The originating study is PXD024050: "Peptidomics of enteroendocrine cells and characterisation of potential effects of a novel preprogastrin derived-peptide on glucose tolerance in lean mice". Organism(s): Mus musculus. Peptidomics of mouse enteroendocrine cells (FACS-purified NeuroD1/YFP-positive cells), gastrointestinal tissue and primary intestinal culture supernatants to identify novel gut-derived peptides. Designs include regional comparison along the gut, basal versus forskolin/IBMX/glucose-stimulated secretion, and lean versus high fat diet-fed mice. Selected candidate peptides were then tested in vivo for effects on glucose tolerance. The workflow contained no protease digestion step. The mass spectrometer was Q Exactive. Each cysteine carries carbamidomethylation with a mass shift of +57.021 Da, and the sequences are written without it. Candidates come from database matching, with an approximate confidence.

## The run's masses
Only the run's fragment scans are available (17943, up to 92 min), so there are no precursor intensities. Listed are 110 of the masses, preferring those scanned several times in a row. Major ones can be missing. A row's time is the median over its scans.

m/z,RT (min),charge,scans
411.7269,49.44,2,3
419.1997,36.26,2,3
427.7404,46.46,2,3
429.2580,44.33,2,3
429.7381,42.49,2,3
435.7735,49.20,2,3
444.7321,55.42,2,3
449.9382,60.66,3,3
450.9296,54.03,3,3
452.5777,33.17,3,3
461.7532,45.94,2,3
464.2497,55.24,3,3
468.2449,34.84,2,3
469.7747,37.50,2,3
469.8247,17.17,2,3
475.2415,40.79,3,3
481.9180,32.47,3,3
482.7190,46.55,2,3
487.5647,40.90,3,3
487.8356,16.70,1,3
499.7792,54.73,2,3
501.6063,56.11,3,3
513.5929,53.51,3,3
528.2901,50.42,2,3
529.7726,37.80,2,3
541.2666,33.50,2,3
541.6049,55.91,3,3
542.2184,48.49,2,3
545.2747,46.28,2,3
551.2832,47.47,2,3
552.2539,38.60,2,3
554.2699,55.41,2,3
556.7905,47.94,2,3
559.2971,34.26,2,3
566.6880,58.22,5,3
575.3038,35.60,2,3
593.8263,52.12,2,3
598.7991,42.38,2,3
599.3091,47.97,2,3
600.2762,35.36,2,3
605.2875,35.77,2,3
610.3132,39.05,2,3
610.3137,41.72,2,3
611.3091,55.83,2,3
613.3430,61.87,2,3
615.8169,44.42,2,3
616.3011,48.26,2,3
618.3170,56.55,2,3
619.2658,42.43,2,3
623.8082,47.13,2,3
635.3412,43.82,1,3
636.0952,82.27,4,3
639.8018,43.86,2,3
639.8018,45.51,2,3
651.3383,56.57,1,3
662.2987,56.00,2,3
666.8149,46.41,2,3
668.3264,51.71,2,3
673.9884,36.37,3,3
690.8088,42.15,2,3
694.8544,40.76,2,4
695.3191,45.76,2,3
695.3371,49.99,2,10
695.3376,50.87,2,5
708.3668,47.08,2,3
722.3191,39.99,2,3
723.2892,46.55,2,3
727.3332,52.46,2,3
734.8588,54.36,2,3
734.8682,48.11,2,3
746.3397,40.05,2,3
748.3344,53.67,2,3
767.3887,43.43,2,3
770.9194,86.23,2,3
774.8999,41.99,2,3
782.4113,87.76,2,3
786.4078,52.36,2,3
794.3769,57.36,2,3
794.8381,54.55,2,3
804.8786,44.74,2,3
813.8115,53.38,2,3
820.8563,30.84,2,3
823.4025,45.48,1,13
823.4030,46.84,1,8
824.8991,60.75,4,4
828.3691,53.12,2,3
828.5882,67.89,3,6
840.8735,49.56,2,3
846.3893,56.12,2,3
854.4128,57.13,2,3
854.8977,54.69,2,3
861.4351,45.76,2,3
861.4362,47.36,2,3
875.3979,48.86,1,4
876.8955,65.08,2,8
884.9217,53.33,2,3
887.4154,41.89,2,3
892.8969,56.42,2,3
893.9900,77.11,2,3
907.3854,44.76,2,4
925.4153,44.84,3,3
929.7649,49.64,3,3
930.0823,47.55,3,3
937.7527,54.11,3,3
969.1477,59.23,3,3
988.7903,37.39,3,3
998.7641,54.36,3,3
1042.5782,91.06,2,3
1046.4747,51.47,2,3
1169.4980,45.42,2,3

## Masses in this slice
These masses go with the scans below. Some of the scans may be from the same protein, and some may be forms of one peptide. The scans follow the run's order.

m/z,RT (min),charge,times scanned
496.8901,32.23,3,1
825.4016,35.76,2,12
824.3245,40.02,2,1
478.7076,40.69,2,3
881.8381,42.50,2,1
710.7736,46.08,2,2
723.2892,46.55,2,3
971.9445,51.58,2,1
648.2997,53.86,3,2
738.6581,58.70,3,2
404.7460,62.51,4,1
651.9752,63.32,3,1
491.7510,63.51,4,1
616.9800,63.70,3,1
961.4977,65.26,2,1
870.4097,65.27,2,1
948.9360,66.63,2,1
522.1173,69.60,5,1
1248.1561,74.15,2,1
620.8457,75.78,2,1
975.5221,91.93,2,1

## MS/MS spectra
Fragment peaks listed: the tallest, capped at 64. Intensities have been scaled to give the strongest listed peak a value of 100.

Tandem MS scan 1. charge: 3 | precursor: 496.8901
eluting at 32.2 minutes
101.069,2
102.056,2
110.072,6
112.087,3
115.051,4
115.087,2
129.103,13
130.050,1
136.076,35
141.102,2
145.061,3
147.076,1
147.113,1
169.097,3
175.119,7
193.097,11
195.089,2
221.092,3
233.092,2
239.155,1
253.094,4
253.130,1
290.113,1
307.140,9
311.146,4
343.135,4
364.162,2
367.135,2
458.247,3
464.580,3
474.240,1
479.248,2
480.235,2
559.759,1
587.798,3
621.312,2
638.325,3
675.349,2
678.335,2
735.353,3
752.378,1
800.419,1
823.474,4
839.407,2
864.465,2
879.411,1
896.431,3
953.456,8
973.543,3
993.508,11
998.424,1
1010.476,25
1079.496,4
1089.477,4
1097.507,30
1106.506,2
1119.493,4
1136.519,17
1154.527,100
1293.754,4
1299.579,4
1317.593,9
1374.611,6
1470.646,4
Likeliest peptide: GGGYGSGGGSGGYGSRR
Confidence: confident, 99%
Alternatives: n/a
Fragment matches: 112.087 (R-NH3 immonium), 115.051 (b2), 136.076 (Y immonium), 145.061 (GS internal), 175.119 (y1), 193.097 (GY-CO internal), 221.092 (GY internal), 458.247 (y4-NH3), 621.312 (y5-NH3), 678.335 (y6-NH3), 735.353 (y7-NH3), 752.378 (y7), 839.407 (y8), 879.411 (y9-NH3), 896.431 (y9), 953.456 (y10), 1010.476 (y11), 1079.496 (y12-H2O), 1097.507 (y12), 1136.519 (y13-H2O), 1154.527 (y13), 1299.579 (y14-H2O), 1317.593 (y14), 1374.611 (y15)

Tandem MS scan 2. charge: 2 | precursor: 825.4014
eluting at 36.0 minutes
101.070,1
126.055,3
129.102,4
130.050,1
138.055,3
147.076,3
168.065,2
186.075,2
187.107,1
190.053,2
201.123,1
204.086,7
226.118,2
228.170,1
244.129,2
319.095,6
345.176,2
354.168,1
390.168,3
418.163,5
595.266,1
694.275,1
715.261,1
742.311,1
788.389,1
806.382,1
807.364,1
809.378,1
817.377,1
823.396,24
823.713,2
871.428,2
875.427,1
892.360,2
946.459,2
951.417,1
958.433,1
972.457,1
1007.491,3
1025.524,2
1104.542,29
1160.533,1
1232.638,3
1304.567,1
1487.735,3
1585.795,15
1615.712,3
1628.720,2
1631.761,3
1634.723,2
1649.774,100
Likeliest peptide: (ac)-M(ox)EVKPPPGRPQPDSG
Confidence: probable, 90%
Alternatives: n/a
Fragment matches: 101.070 (Q immonium), 190.053 (b1), 319.095 (b2), 354.168 (b3-CH4SO), 390.168 (a3), 418.163 (b3), 1007.491 (y10), 1104.542 (y11), 1232.638 (y12), 1487.735 (b13)

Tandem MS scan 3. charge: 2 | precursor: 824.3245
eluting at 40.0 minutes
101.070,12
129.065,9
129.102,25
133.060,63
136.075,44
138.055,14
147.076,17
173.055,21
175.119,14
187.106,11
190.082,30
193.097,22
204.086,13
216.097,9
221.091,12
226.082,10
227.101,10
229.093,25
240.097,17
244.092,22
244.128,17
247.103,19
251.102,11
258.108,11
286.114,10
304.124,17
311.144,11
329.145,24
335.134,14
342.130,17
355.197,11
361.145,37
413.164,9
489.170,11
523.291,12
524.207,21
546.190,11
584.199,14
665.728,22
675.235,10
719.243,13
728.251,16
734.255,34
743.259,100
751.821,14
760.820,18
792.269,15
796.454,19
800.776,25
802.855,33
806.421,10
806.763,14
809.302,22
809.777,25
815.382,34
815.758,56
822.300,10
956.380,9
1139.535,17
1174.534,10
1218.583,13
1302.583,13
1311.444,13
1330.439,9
Likeliest peptide: GYNEGGNFGGGNYGGGGN
Confidence: confident, 99%
Alternatives: n/a
Fragment matches: 133.060 (y1), 136.075 (Y immonium), 173.055 (y2-NH3), 190.082 (y2), 193.097 (a2), 221.091 (b2), 226.082 (EGG-H2O internal), 229.093 (y3-H2O), 244.092 (EGG internal), 247.103 (y3), 286.114 (y4-H2O), 304.124 (y4), 335.134 (b3), 361.145 (y5), 524.207 (y6), 675.235 (b7-NH3), 822.300 (b8-NH3), 956.380 (y11)

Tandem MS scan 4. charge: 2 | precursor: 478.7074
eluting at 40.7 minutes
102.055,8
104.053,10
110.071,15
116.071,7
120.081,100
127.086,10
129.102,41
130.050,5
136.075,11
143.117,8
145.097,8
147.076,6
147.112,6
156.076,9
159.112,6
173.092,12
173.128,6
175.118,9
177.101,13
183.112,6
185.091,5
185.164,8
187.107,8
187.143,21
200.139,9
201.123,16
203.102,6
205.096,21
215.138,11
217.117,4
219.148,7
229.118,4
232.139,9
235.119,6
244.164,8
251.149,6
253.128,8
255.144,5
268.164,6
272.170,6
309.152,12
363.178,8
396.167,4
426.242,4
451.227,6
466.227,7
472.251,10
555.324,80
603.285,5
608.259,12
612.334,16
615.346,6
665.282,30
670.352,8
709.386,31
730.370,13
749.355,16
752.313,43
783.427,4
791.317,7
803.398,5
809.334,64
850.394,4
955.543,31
Likeliest peptide: FGSGMNMGR
Confidence: confident, 99%
Alternatives: n/a
Fragment matches: 104.053 (M immonium), 120.081 (F immonium), 175.118 (y1), 177.101 (a2), 205.096 (b2), 232.139 (y2), 363.178 (y3), 396.167 (y8-H2O++), 608.259 (y5), 665.282 (y6), 752.313 (y7), 791.317 (y8-H2O), 809.334 (y8)

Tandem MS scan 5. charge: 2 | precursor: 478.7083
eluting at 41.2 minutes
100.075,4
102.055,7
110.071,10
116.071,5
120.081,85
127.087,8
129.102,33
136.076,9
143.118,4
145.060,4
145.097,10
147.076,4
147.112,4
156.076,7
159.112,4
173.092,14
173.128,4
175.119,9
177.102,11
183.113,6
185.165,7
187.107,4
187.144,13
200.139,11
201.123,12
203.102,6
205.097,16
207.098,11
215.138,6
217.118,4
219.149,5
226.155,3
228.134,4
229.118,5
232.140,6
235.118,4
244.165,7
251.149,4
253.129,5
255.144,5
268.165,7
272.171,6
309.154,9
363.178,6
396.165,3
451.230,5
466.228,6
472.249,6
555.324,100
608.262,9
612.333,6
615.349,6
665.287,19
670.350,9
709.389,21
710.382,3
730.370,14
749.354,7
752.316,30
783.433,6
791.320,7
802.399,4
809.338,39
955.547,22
The same precursor as scan 4. Recurring here: that scan's b2, y1, y2, y3, y5, y6, y7 and y8.
Likeliest peptide: FGSGMNMGR
Confidence: confident, 99%
Alternatives: n/a
Fragment matches: 120.081 (F immonium), 175.119 (y1), 177.102 (a2), 205.097 (b2), 232.140 (y2), 363.178 (y3), 396.165 (y8-H2O++), 608.262 (y5), 665.287 (y6), 752.316 (y7), 791.320 (y8-H2O), 809.338 (y8)

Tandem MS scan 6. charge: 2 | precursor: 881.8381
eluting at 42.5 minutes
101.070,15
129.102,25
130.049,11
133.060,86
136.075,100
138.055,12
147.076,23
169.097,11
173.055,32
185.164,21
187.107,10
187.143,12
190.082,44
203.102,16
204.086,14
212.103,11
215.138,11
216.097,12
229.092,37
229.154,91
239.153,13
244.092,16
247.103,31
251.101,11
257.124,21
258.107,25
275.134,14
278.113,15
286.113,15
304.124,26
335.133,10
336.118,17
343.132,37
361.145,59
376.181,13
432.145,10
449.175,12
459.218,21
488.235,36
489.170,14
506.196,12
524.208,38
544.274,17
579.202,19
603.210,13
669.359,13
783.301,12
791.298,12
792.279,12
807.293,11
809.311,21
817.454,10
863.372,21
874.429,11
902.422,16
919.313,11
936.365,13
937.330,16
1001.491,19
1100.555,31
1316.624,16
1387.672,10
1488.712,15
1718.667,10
Against scan 3, this peptide measures about 115.03 Da heavier. Recurring here: scan 3's y1, y2, y3, y4, y5 and y6. Moved by the same mass: that scan's b2 to 336.118 (b3 here).
Likeliest peptide: DGYNEGGNFGGGNYGGGGN
Confidence: confident, 99%
Alternatives: n/a
Fragment matches: 133.060 (y1), 136.075 (Y immonium), 173.055 (b2), 190.082 (y2), 229.092 (y3-H2O), 244.092 (EGG internal), 247.103 (y3), 278.113 (YGG internal), 286.113 (y4-H2O), 304.124 (y4), 335.133 (GYN internal), 336.118 (b3), 361.145 (y5), 432.145 (b4-H2O), 524.208 (y6), 579.202 (b5), 807.293 (b8), 809.311 (y10), 937.330 (b9-NH3)

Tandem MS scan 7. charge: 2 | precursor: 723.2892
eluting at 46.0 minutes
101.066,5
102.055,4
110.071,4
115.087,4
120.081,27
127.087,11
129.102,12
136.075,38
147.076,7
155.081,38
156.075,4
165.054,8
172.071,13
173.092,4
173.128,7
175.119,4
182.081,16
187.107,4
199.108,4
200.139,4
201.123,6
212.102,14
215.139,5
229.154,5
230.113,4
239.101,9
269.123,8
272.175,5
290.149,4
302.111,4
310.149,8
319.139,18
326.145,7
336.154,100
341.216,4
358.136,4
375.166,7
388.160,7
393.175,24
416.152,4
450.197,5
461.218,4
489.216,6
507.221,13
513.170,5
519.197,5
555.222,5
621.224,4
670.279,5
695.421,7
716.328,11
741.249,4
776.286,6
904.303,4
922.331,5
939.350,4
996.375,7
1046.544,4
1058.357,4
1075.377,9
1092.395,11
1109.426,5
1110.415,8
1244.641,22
Likeliest peptide: NGFGGDGGNYGGGPGY
Confidence: confident, 99%
Alternatives: n/a
Fragment matches: 120.081 (F immonium), 127.087 (GP-CO internal), 136.075 (Y immonium), 155.081 (GP internal), 172.071 (b2), 182.081 (y1), 212.102 (GGP internal), 239.101 (y2), 269.123 (GGGP internal), 302.111 (b3-NH3), 319.139 (b3), 336.154 (y3), 375.166 (y4-H2O), 393.175 (y4), 416.152 (b5-NH3), 450.197 (y5), 507.221 (y6), 670.279 (y7), 776.286 (b9), 922.331 (b10-NH3), 939.350 (b10), 996.375 (b11), 1092.395 (b13-H2O), 1109.426 (y13-H2O), 1110.415 (b13)

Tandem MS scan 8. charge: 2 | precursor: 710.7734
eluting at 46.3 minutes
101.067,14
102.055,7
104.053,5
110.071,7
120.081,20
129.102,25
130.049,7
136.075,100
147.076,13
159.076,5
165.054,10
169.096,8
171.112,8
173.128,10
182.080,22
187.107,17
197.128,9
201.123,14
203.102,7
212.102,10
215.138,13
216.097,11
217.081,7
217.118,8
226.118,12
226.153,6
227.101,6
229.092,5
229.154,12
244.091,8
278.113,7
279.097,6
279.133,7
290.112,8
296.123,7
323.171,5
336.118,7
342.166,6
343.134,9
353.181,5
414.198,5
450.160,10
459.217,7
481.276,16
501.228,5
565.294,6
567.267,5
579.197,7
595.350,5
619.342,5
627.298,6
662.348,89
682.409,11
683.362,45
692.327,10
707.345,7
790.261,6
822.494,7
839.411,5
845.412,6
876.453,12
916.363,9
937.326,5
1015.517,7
Compared with scan 6, the neutral mass is about 342.13 Da lighter. Recurring here: that scan's b3 and b5. Moved by the same mass: scan 6's y6 to 182.080 (y1 here).
Likeliest peptide: DGYNEGGNFGGGNY
Confidence: probable, 90%
Alternatives: n/a
Fragment matches: 102.055 (E immonium), 120.081 (F immonium), 136.075 (Y immonium), 182.080 (y1), 229.092 (GGN internal), 244.091 (EGG internal), 278.113 (y2-H2O), 279.097 (y2-NH3), 296.123 (y2), 336.118 (b3), 450.160 (b4), 579.197 (b5), 790.261 (b8-NH3), 937.326 (b9-NH3)

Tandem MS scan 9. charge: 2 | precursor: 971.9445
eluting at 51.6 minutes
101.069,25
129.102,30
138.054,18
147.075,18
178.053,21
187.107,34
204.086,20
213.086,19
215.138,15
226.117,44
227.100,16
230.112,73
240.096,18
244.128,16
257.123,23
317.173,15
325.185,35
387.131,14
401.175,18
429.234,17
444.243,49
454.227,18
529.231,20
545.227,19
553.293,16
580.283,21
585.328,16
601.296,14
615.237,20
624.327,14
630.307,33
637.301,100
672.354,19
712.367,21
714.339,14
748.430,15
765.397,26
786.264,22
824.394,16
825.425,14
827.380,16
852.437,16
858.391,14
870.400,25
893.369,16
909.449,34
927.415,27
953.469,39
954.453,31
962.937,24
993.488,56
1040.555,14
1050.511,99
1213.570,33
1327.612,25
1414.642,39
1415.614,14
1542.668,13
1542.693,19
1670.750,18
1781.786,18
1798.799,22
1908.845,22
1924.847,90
Likeliest peptide: SGQQQSNYGPMKGGSFGGR
Confidence: confident, 99%
Alternatives: n/a
Fragment matches: 101.069 (Q immonium), 401.175 (b4), 529.231 (b5), 580.283 (y6), 637.301 (y7), 765.397 (y8), 827.380 (y16-NH3++), 893.369 (b8), 962.937 (p-H2O++), 993.488 (y10), 1050.511 (y11), 1213.570 (y12), 1327.612 (y13), 1414.642 (y14), 1542.693 (y15), 1670.750 (y16), 1781.786 (y17-NH3), 1798.799 (y17)

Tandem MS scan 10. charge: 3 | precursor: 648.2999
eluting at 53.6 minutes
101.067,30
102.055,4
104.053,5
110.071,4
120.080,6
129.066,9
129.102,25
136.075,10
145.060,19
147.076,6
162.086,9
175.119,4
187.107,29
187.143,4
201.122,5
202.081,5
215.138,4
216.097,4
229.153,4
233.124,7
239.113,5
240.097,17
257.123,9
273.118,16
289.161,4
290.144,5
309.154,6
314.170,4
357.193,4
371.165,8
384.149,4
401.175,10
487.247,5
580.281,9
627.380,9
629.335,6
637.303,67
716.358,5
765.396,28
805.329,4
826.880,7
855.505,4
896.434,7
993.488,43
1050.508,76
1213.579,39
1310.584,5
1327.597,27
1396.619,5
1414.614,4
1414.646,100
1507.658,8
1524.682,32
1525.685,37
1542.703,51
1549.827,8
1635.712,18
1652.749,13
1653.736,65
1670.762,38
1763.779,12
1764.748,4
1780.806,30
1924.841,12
The same neutral mass as scan 9, at another charge, but 2 min later. The peaks in common include that scan's y7, y8, y10, y11, y12, y14, y15 and y16.
Likeliest peptide: SGQQQSNYGPMKGGSFGGR
Confidence: confident, 99%
Alternatives: n/a
Fragment matches: 104.053 (M immonium), 120.080 (F immonium), 136.075 (Y immonium), 145.060 (b2), 175.119 (y1), 202.081 (SN internal), 216.097 (QS internal), 257.123 (QQ internal), 273.118 (b3), 289.161 (y3), 357.193 (PMK internal), 384.149 (b4-NH3), 401.175 (b4), 580.281 (y6), 637.303 (y7), 765.396 (y8), 826.880 (y16-H2O++), 896.434 (y9), 993.488 (y10), 1050.508 (y11), 1213.579 (y12), 1310.584 (y13-NH3), 1414.646 (y14), 1507.658 (b15), 1524.682 (y15-H2O), 1525.685 (y15-NH3), 1542.703 (y15), 1652.749 (y16-H2O), 1653.736 (y16-NH3), 1670.762 (y16), 1780.806 (y17-H2O)

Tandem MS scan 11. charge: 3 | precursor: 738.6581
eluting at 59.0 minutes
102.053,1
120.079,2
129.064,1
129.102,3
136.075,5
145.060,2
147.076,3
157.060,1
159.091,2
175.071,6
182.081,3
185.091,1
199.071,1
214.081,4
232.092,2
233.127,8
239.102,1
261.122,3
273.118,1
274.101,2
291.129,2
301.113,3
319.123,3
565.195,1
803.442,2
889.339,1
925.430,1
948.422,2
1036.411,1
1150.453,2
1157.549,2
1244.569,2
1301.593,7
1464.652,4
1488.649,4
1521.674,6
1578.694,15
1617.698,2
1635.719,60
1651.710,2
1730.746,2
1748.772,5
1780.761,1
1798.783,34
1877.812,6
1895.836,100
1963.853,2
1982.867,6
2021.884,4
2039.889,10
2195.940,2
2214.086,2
Likeliest peptide: SSGSPYGGGYGSGGGSGGYGSRRF
Confidence: probable, 90%
Alternatives: n/a
Fragment matches: 120.079 (F immonium), 136.075 (Y immonium), 145.060 (SG internal), 147.076 (a2), 157.060 (b2-H2O), 175.071 (b2), 185.091 (SP internal), 214.081 (b3-H2O), 232.092 (b3), 233.127 (PY-CO internal), 261.122 (PY internal), 291.129 (a4), 301.113 (b4-H2O), 319.123 (b4), 948.422 (y20++), 1157.549 (y12), 1244.569 (y13), 1301.593 (y14), 1464.652 (y15), 1521.674 (y16), 1578.694 (y17), 1617.698 (y18-H2O), 1635.719 (y18), 1780.761 (y19-H2O), 1798.783 (y19), 1877.812 (y20-H2O), 1895.836 (y20), 1982.867 (y21), 2021.884 (y22-H2O), 2039.889 (y22)

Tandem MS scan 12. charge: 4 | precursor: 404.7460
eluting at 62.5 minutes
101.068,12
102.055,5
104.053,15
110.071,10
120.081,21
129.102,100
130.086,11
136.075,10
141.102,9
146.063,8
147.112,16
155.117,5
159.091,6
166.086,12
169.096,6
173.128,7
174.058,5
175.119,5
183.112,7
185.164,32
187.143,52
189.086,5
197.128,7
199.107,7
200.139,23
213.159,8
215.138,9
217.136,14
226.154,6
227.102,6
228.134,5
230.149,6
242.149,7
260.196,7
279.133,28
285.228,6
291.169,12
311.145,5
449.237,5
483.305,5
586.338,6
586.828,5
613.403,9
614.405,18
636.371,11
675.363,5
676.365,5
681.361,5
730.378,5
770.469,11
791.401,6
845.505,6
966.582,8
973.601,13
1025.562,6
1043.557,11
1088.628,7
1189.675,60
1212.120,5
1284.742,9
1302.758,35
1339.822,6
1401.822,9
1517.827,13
Likeliest peptide: TLVITDKEKAEKLK
Confidence: confident, 99%
Alternatives: n/a
Fragment matches: 102.055 (E immonium), 129.102 (y1-H2O), 130.086 (y1-NH3), 147.112 (y1), 187.143 (a2), 197.128 (b2-H2O), 215.138 (b2), 260.196 (y2), 586.338 (y10-H2O++), 586.828 (y10-NH3++), 845.505 (y7), 973.601 (y8), 1088.628 (y9), 1189.675 (y10), 1284.742 (y11-H2O), 1302.758 (y11), 1401.822 (y12)

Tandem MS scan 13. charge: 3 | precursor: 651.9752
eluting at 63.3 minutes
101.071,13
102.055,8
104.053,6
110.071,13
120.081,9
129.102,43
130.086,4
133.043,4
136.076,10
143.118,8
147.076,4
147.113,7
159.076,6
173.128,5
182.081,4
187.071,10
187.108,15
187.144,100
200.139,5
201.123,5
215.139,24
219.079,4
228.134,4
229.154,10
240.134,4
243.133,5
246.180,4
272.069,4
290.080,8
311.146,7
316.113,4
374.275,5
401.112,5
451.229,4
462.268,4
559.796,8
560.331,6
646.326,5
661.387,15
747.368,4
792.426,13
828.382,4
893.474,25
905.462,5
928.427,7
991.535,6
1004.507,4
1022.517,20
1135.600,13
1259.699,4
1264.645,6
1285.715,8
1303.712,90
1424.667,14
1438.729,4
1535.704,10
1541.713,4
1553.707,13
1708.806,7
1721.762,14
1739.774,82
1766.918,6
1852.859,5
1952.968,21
Likeliest peptide: TLGEECELETMTGEKVK
Confidence: confident, 99%
Alternatives: n/a
Fragment matches: 102.055 (E immonium), 104.053 (M immonium), 129.102 (y1-H2O), 130.086 (y1-NH3), 133.043 (C(cam) immonium), 147.113 (y1), 159.076 (TG internal), 187.071 (GE internal), 187.144 (a2), 215.139 (b2), 229.154 (y2-NH3), 243.133 (EL internal), 246.180 (y2), 272.069 (EC-H2O internal), 290.080 (EC internal), 316.113 (GEE internal), 374.275 (y3), 559.796 (y10-NH3++), 661.387 (y6), 792.426 (y7), 893.474 (y8), 1004.507 (y9-H2O), 1022.517 (y9), 1135.600 (y10), 1264.645 (y11), 1424.667 (y12), 1535.704 (y13-H2O), 1553.707 (y13), 1721.762 (y15-H2O), 1739.774 (y15), 1852.859 (y16)

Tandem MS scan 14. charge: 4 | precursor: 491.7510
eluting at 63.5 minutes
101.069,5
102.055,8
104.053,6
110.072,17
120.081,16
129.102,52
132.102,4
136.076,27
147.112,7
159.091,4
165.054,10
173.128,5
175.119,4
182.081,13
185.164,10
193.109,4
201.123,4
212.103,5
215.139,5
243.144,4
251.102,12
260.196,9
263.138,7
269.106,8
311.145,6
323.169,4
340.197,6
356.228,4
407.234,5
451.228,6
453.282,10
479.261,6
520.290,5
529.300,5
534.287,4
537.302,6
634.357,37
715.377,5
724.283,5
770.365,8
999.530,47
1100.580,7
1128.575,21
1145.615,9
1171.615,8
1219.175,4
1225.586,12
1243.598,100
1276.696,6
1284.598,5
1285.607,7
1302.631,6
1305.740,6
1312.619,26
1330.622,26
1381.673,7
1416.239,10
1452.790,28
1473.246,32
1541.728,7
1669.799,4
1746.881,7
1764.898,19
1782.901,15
Likeliest peptide: LSRKRNEDEDSPNKLY
Confidence: confident, 99%
Alternatives: n/a
Fragment matches: 102.055 (E immonium), 136.076 (Y immonium), 173.128 (a2), 182.081 (y1), 201.123 (b2), 212.103 (PN internal), 243.144 (NK internal), 340.197 (b3-NH3), 356.228 (NKL internal), 453.282 (PNKL internal), 537.302 (y4), 634.357 (y5), 999.530 (b8), 1100.580 (a9), 1128.575 (b9), 1225.586 (b10-H2O), 1243.598 (b10), 1302.631 (a11), 1312.619 (b11-H2O), 1330.622 (b11), 1541.728 (b13), 1764.898 (b15-H2O), 1782.901 (b15)

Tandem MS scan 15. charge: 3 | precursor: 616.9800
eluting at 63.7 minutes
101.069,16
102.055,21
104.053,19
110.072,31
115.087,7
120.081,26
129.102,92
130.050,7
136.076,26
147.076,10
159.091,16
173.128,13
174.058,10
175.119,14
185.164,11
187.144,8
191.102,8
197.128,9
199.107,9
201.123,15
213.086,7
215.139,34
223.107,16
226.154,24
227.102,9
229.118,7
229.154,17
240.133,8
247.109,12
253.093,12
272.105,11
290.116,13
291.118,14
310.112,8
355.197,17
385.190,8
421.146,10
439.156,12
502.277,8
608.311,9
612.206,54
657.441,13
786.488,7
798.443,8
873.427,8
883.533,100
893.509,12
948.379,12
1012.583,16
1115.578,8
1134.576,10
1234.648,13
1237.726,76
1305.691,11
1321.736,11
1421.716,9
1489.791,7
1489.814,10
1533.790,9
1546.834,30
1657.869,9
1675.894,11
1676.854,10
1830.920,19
Likeliest peptide: (ac)-MEGHDPKEPEQLRKL
Confidence: confident, 99%
Alternatives: n/a
Fragment matches: 102.055 (E immonium), 104.053 (M immonium), 110.072 (H immonium), 174.058 (b1), 355.197 (PKE internal), 439.156 (EGHD internal), 612.206 (b5), 657.441 (y5), 786.488 (y6), 883.533 (y7), 948.379 (b8-H2O), 1012.583 (y8), 1237.726 (y10), 1489.814 (y12), 1546.834 (y13), 1657.869 (y14-H2O), 1675.894 (y14)

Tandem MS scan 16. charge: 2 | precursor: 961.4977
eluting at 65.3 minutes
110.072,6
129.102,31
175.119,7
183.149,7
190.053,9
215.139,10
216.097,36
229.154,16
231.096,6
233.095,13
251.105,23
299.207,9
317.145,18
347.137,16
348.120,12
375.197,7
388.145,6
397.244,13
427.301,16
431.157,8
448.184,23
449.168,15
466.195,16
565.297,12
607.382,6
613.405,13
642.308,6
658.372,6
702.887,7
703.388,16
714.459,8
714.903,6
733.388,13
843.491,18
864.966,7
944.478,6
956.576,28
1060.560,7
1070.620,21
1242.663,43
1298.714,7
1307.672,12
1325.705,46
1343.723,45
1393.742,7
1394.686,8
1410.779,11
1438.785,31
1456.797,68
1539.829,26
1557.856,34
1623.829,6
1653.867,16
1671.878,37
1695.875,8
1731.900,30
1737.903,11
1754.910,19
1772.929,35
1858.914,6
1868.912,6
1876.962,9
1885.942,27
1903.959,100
Likeliest peptide: KGIKSVTELNGDTITNTM
Confidence: confident, 99%
Alternatives: n/a
Fragment matches: 215.139 (TI internal), 216.097 (TN internal), 231.096 (TE internal), 233.095 (y2-H2O), 251.105 (y2), 299.207 (b3), 317.145 (TNT internal), 347.137 (y3-H2O), 348.120 (y3-NH3), 388.145 (NGDT internal), 427.301 (b4), 448.184 (y4-H2O), 449.168 (y4-NH3), 466.195 (y4), 613.405 (b6), 843.491 (b8), 956.576 (b9), 1070.620 (b10), 1242.663 (b12), 1325.705 (b13-H2O), 1343.723 (b13), 1438.785 (b14-H2O), 1456.797 (b14), 1539.829 (b15-H2O), 1557.856 (b15), 1653.867 (b16-H2O), 1671.878 (b16), 1754.910 (b17-H2O), 1772.929 (b17)

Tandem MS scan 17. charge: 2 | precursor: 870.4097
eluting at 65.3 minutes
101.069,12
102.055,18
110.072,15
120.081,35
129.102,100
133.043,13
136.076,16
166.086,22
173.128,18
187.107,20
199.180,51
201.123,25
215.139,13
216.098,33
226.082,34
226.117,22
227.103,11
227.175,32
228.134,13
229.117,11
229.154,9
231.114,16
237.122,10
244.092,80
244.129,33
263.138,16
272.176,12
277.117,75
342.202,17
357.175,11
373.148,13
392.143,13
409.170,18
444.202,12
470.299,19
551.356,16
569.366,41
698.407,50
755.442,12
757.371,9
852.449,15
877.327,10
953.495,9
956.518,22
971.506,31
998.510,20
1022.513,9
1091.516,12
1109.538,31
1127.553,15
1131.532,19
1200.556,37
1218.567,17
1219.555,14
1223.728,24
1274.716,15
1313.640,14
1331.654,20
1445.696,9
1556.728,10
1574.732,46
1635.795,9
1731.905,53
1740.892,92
Likeliest peptide: ILDKVEGDTCSLNEF
Confidence: confident, 99%
Alternatives: n/a
Fragment matches: 102.055 (E immonium), 120.081 (F immonium), 133.043 (C(cam) immonium), 166.086 (y1), 173.128 (SL-CO internal), 199.180 (a2), 201.123 (SL internal), 216.098 (NE-CO internal), 226.082 (NE-H2O internal), 227.175 (b2), 228.134 (LN internal), 229.117 (LD internal), 244.092 (NE internal), 244.129 (DK internal), 277.117 (y2-H2O), 342.202 (b3), 357.175 (LNE internal), 392.143 (y3-NH3), 409.170 (y3), 470.299 (b4), 551.356 (b5-H2O), 569.366 (b5), 698.407 (b6), 852.449 (b8-H2O), 953.495 (b9-H2O), 971.506 (b9), 1131.532 (b10), 1200.556 (b11-H2O), 1218.567 (b11), 1313.640 (b12-H2O), 1331.654 (b12), 1445.696 (b13), 1556.728 (b14-H2O), 1574.732 (b14)

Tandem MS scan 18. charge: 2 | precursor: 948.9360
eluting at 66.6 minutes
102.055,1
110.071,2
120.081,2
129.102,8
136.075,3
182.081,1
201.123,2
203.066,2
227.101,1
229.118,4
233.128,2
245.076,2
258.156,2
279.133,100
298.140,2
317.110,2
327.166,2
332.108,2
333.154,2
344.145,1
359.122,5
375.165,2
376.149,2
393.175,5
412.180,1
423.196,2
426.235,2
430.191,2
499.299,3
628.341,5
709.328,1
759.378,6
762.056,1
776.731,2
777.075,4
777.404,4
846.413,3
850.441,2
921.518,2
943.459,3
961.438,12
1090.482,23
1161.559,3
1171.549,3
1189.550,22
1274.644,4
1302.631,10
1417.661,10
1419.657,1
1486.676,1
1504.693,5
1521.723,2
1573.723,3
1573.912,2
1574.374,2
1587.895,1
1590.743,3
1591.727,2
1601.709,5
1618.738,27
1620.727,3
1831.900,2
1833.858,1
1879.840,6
Likeliest peptide: TRIQEMSDEVLDSNPY
Confidence: confident, 99%
Alternatives: n/a
Fragment matches: 102.055 (E immonium), 136.075 (Y immonium), 182.081 (y1), 201.123 (EV-CO internal), 203.066 (SD internal), 229.118 (EV internal), 245.076 (DE internal), 258.156 (b2), 279.133 (y2), 317.110 (DSN internal), 332.108 (SDE internal), 344.145 (DEV internal), 375.165 (y3-H2O), 376.149 (y3-NH3), 393.175 (y3), 430.191 (LDSN internal), 499.299 (b4), 628.341 (b5), 709.328 (b12++), 759.378 (b6), 846.413 (b7), 961.438 (b8), 1090.482 (b9), 1161.559 (a10), 1171.549 (b10-H2O), 1189.550 (b10), 1274.644 (a11), 1302.631 (b11), 1417.661 (b12), 1486.676 (b13-H2O), 1504.693 (b13), 1590.743 (a14), 1601.709 (b14-NH3), 1618.738 (b14)

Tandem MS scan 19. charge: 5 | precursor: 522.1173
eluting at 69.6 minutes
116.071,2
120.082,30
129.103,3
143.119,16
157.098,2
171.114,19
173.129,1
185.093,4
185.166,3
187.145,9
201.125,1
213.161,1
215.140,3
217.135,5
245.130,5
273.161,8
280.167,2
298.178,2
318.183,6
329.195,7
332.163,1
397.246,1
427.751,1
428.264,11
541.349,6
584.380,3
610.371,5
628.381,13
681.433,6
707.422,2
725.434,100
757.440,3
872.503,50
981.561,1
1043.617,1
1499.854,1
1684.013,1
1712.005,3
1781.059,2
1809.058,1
Likeliest peptide: TLVITDKEKAEKLKQSLPPGLAVK
Confidence: possible, 60%
Alternatives: LSLDELIRKRGTAAKGRLSVRPGI [unlikely, 10%]; another sequence or form [unlikely, 30%]
More than one sequence is compatible with the scan.
Fragment matches (top candidate): 129.103 (y1-H2O), 187.145 (a2), 215.140 (b2), 584.380 (y6), 681.433 (y7), 707.422 (b19+++)

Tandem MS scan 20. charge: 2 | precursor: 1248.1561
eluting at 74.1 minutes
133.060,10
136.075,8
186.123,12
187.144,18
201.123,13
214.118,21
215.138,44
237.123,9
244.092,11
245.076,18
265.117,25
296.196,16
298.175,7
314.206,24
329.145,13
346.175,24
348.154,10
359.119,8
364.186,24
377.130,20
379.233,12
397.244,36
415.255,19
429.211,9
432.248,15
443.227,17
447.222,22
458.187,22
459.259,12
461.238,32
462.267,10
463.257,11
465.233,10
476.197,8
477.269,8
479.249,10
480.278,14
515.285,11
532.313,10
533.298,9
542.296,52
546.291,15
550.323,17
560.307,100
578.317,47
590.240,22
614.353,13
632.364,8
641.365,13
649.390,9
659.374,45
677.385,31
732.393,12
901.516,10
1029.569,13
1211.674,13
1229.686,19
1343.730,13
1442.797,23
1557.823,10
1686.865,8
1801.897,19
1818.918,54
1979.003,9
Likeliest peptide: TLVTYVPVTTFKNLQTVNVDEN
Confidence: probable, 90%
Alternatives: n/a
Fragment matches: 133.060 (y1), 136.075 (Y immonium), 186.123 (VN-CO internal), 187.144 (a2), 201.123 (VT internal), 214.118 (VN internal), 215.138 (b2), 237.123 (TY-CO internal), 244.092 (y2-H2O), 245.076 (y2-NH3), 265.117 (TY internal), 296.196 (b3-H2O), 298.175 (PVT internal), 314.206 (b3), 329.145 (NVD internal), 346.175 (VTY-H2O internal), 359.119 (y3-H2O), 364.186 (VTY internal), 377.130 (y3), 397.244 (b4-H2O), 415.255 (b4), 458.187 (y4-H2O), 459.259 (YVPV internal), 461.238 (TYVP internal), 463.257 (VTYV internal), 476.197 (y4), 477.269 (LVTY internal), 546.291 (PVTTF internal), 550.323 (a5), 560.307 (b5-H2O), 578.317 (b5), 590.240 (y5), 649.390 (a6), 659.374 (b6-H2O), 677.385 (b6), 1801.897 (y16-NH3), 1818.918 (y16)

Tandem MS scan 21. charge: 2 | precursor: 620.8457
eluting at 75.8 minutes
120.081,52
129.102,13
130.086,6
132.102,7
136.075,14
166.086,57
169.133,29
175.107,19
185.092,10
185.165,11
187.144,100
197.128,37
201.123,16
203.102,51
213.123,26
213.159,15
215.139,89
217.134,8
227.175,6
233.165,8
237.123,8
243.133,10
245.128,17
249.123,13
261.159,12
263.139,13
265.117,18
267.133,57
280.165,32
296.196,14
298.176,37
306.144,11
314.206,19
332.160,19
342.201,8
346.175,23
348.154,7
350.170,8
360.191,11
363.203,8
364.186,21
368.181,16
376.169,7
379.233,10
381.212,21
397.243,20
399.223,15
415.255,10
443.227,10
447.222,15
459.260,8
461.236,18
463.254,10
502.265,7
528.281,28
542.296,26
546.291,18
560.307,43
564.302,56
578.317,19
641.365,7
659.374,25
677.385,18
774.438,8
Compared with scan 20, the neutral mass is about 1254.62 Da lighter. The peaks in common include that scan's b2, b3, b4, b5 and b6. Shifted by that mass: scan 20's y16 to 564.302 (y5 here).
Likeliest peptide: TLVTYVPVTTF
Confidence: confident, 99%
Alternatives: n/a
Fragment matches: 120.081 (F immonium), 136.075 (Y immonium), 166.086 (y1), 175.107 (TT-CO internal), 185.092 (TT-H2O internal), 185.165 (LV-CO internal), 187.144 (a2), 197.128 (b2-H2O), 201.123 (VT internal), 203.102 (TT internal), 213.159 (LV internal), 215.139 (b2), 237.123 (TY-CO internal), 249.123 (y2-H2O), 263.139 (YV internal), 265.117 (TY internal), 267.133 (y2), 280.165 (PVT-H2O internal), 296.196 (b3-H2O), 298.176 (PVT internal), 314.206 (b3), 346.175 (VTY-H2O internal), 350.170 (y3-H2O), 360.191 (YVP internal), 364.186 (VTY internal), 368.181 (y3), 397.243 (b4-H2O), 399.223 (PVTT internal), 415.255 (b4), 459.260 (YVPV internal), 461.236 (TYVP internal), 463.254 (VTYV internal), 546.291 (y5-H2O), 560.307 (b5-H2O), 564.302 (y5), 578.317 (b5), 659.374 (b6-H2O), 677.385 (b6), 774.438 (b7)

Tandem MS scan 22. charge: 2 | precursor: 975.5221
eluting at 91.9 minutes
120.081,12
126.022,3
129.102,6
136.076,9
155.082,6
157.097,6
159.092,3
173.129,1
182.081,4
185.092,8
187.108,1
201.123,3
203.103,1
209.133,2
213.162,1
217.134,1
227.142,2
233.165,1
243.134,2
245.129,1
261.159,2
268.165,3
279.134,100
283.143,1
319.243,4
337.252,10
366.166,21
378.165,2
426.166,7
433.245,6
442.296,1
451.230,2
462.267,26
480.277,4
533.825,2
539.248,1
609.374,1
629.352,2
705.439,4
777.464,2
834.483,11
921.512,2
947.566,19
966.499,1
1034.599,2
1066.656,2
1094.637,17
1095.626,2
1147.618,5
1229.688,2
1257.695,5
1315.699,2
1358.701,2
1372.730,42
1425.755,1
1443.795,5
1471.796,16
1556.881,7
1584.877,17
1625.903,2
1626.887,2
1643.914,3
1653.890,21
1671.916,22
Likeliest peptide: GPAPRILELFYDVLSPY
Confidence: confident, 99%
Alternatives: n/a
Fragment matches: 120.081 (F immonium), 136.076 (Y immonium), 155.082 (b2), 157.097 (SP-CO internal), 173.129 (LS-CO internal), 182.081 (y1), 185.092 (SP internal), 201.123 (LS internal), 213.162 (VL internal), 233.165 (LF-CO internal), 243.134 (LE internal), 261.159 (LF internal), 279.134 (y2), 366.166 (y3), 378.165 (YDV internal), 426.166 (FYD internal), 539.248 (LFYD internal), 609.374 (PRILE internal), 629.352 (b11++), 705.439 (b7), 834.483 (b8), 947.566 (b9), 1094.637 (b10), 1257.695 (b11), 1372.730 (b12), 1443.795 (a13), 1471.796 (b13), 1556.881 (a14), 1584.877 (b14), 1643.914 (a15), 1653.890 (b15-H2O), 1671.916 (b15)

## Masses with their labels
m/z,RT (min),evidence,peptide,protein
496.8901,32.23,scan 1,GGGYGSGGGSGGYGSRR,Hnrnpa3
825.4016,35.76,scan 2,(ac)-M(ox)EVKPPPGRPQPDSG,Hnrnpa3
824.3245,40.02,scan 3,GYNEGGNFGGGNYGGGGN,Hnrnpa3
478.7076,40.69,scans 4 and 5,FGSGMNMGR,Hnrnpm
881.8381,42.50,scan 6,DGYNEGGNFGGGNYGGGGN,Hnrnpa3
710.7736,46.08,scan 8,DGYNEGGNFGGGNY,Hnrnpa3
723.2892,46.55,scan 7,NGFGGDGGNYGGGPGY,Hnrnpa3
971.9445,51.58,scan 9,SGQQQSNYGPMKGGSFGGR,Hnrnpa3
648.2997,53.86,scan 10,SGQQQSNYGPMKGGSFGGR,Hnrnpa3
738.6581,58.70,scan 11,SSGSPYGGGYGSGGGSGGYGSRRF,Hnrnpa3
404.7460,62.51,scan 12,TLVITDKEKAEKLK,Rpl38
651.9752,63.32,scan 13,TLGEECELETMTGEKVK,Fabp1
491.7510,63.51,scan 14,LSRKRNEDEDSPNKLY,Rpl31
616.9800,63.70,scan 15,(ac)-MEGHDPKEPEQLRKL,a variant or close relative of Hnrnpa3
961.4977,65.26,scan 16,KGIKSVTELNGDTITNTM,Fabp1
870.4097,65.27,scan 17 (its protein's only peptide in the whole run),ILDKVEGDTCSLNEF,Atp2a2 (rests on one peptide)
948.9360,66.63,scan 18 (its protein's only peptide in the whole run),TRIQEMSDEVLDSNPY,Uba5 (rests on one peptide)
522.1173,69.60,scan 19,TLVITDKEKAEKLKQSLPPGLAVK (uncertain),"Rpl38, if the peptide is right"
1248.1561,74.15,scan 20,TLVTYVPVTTFKNLQTVNVDEN,Rpl31
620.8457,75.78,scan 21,TLVTYVPVTTF,Rpl31
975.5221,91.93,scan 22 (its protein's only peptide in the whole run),GPAPRILELFYDVLSPY,Gstk1 (rests on one peptide)

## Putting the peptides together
- Scans 1, 2, 3, 6, 7, 8, 9, 10, 11 and 15: 9 peptides of Heterogeneous nuclear ribonucleoprotein A3 (Hnrnpa3, Q8BG05) or of its close relatives.
- Scans 13 and 16: 2 peptides of Fatty acid-binding protein, liver (Fabp1, P12710). These scans cover residues 64-80 and 96-113 of its 127 residues.
- Scans 14, 20 and 21: 3 peptides of Large ribosomal subunit protein eL31 (Rpl31, P62900). These scans cover residues 88-125 of its 125 residues.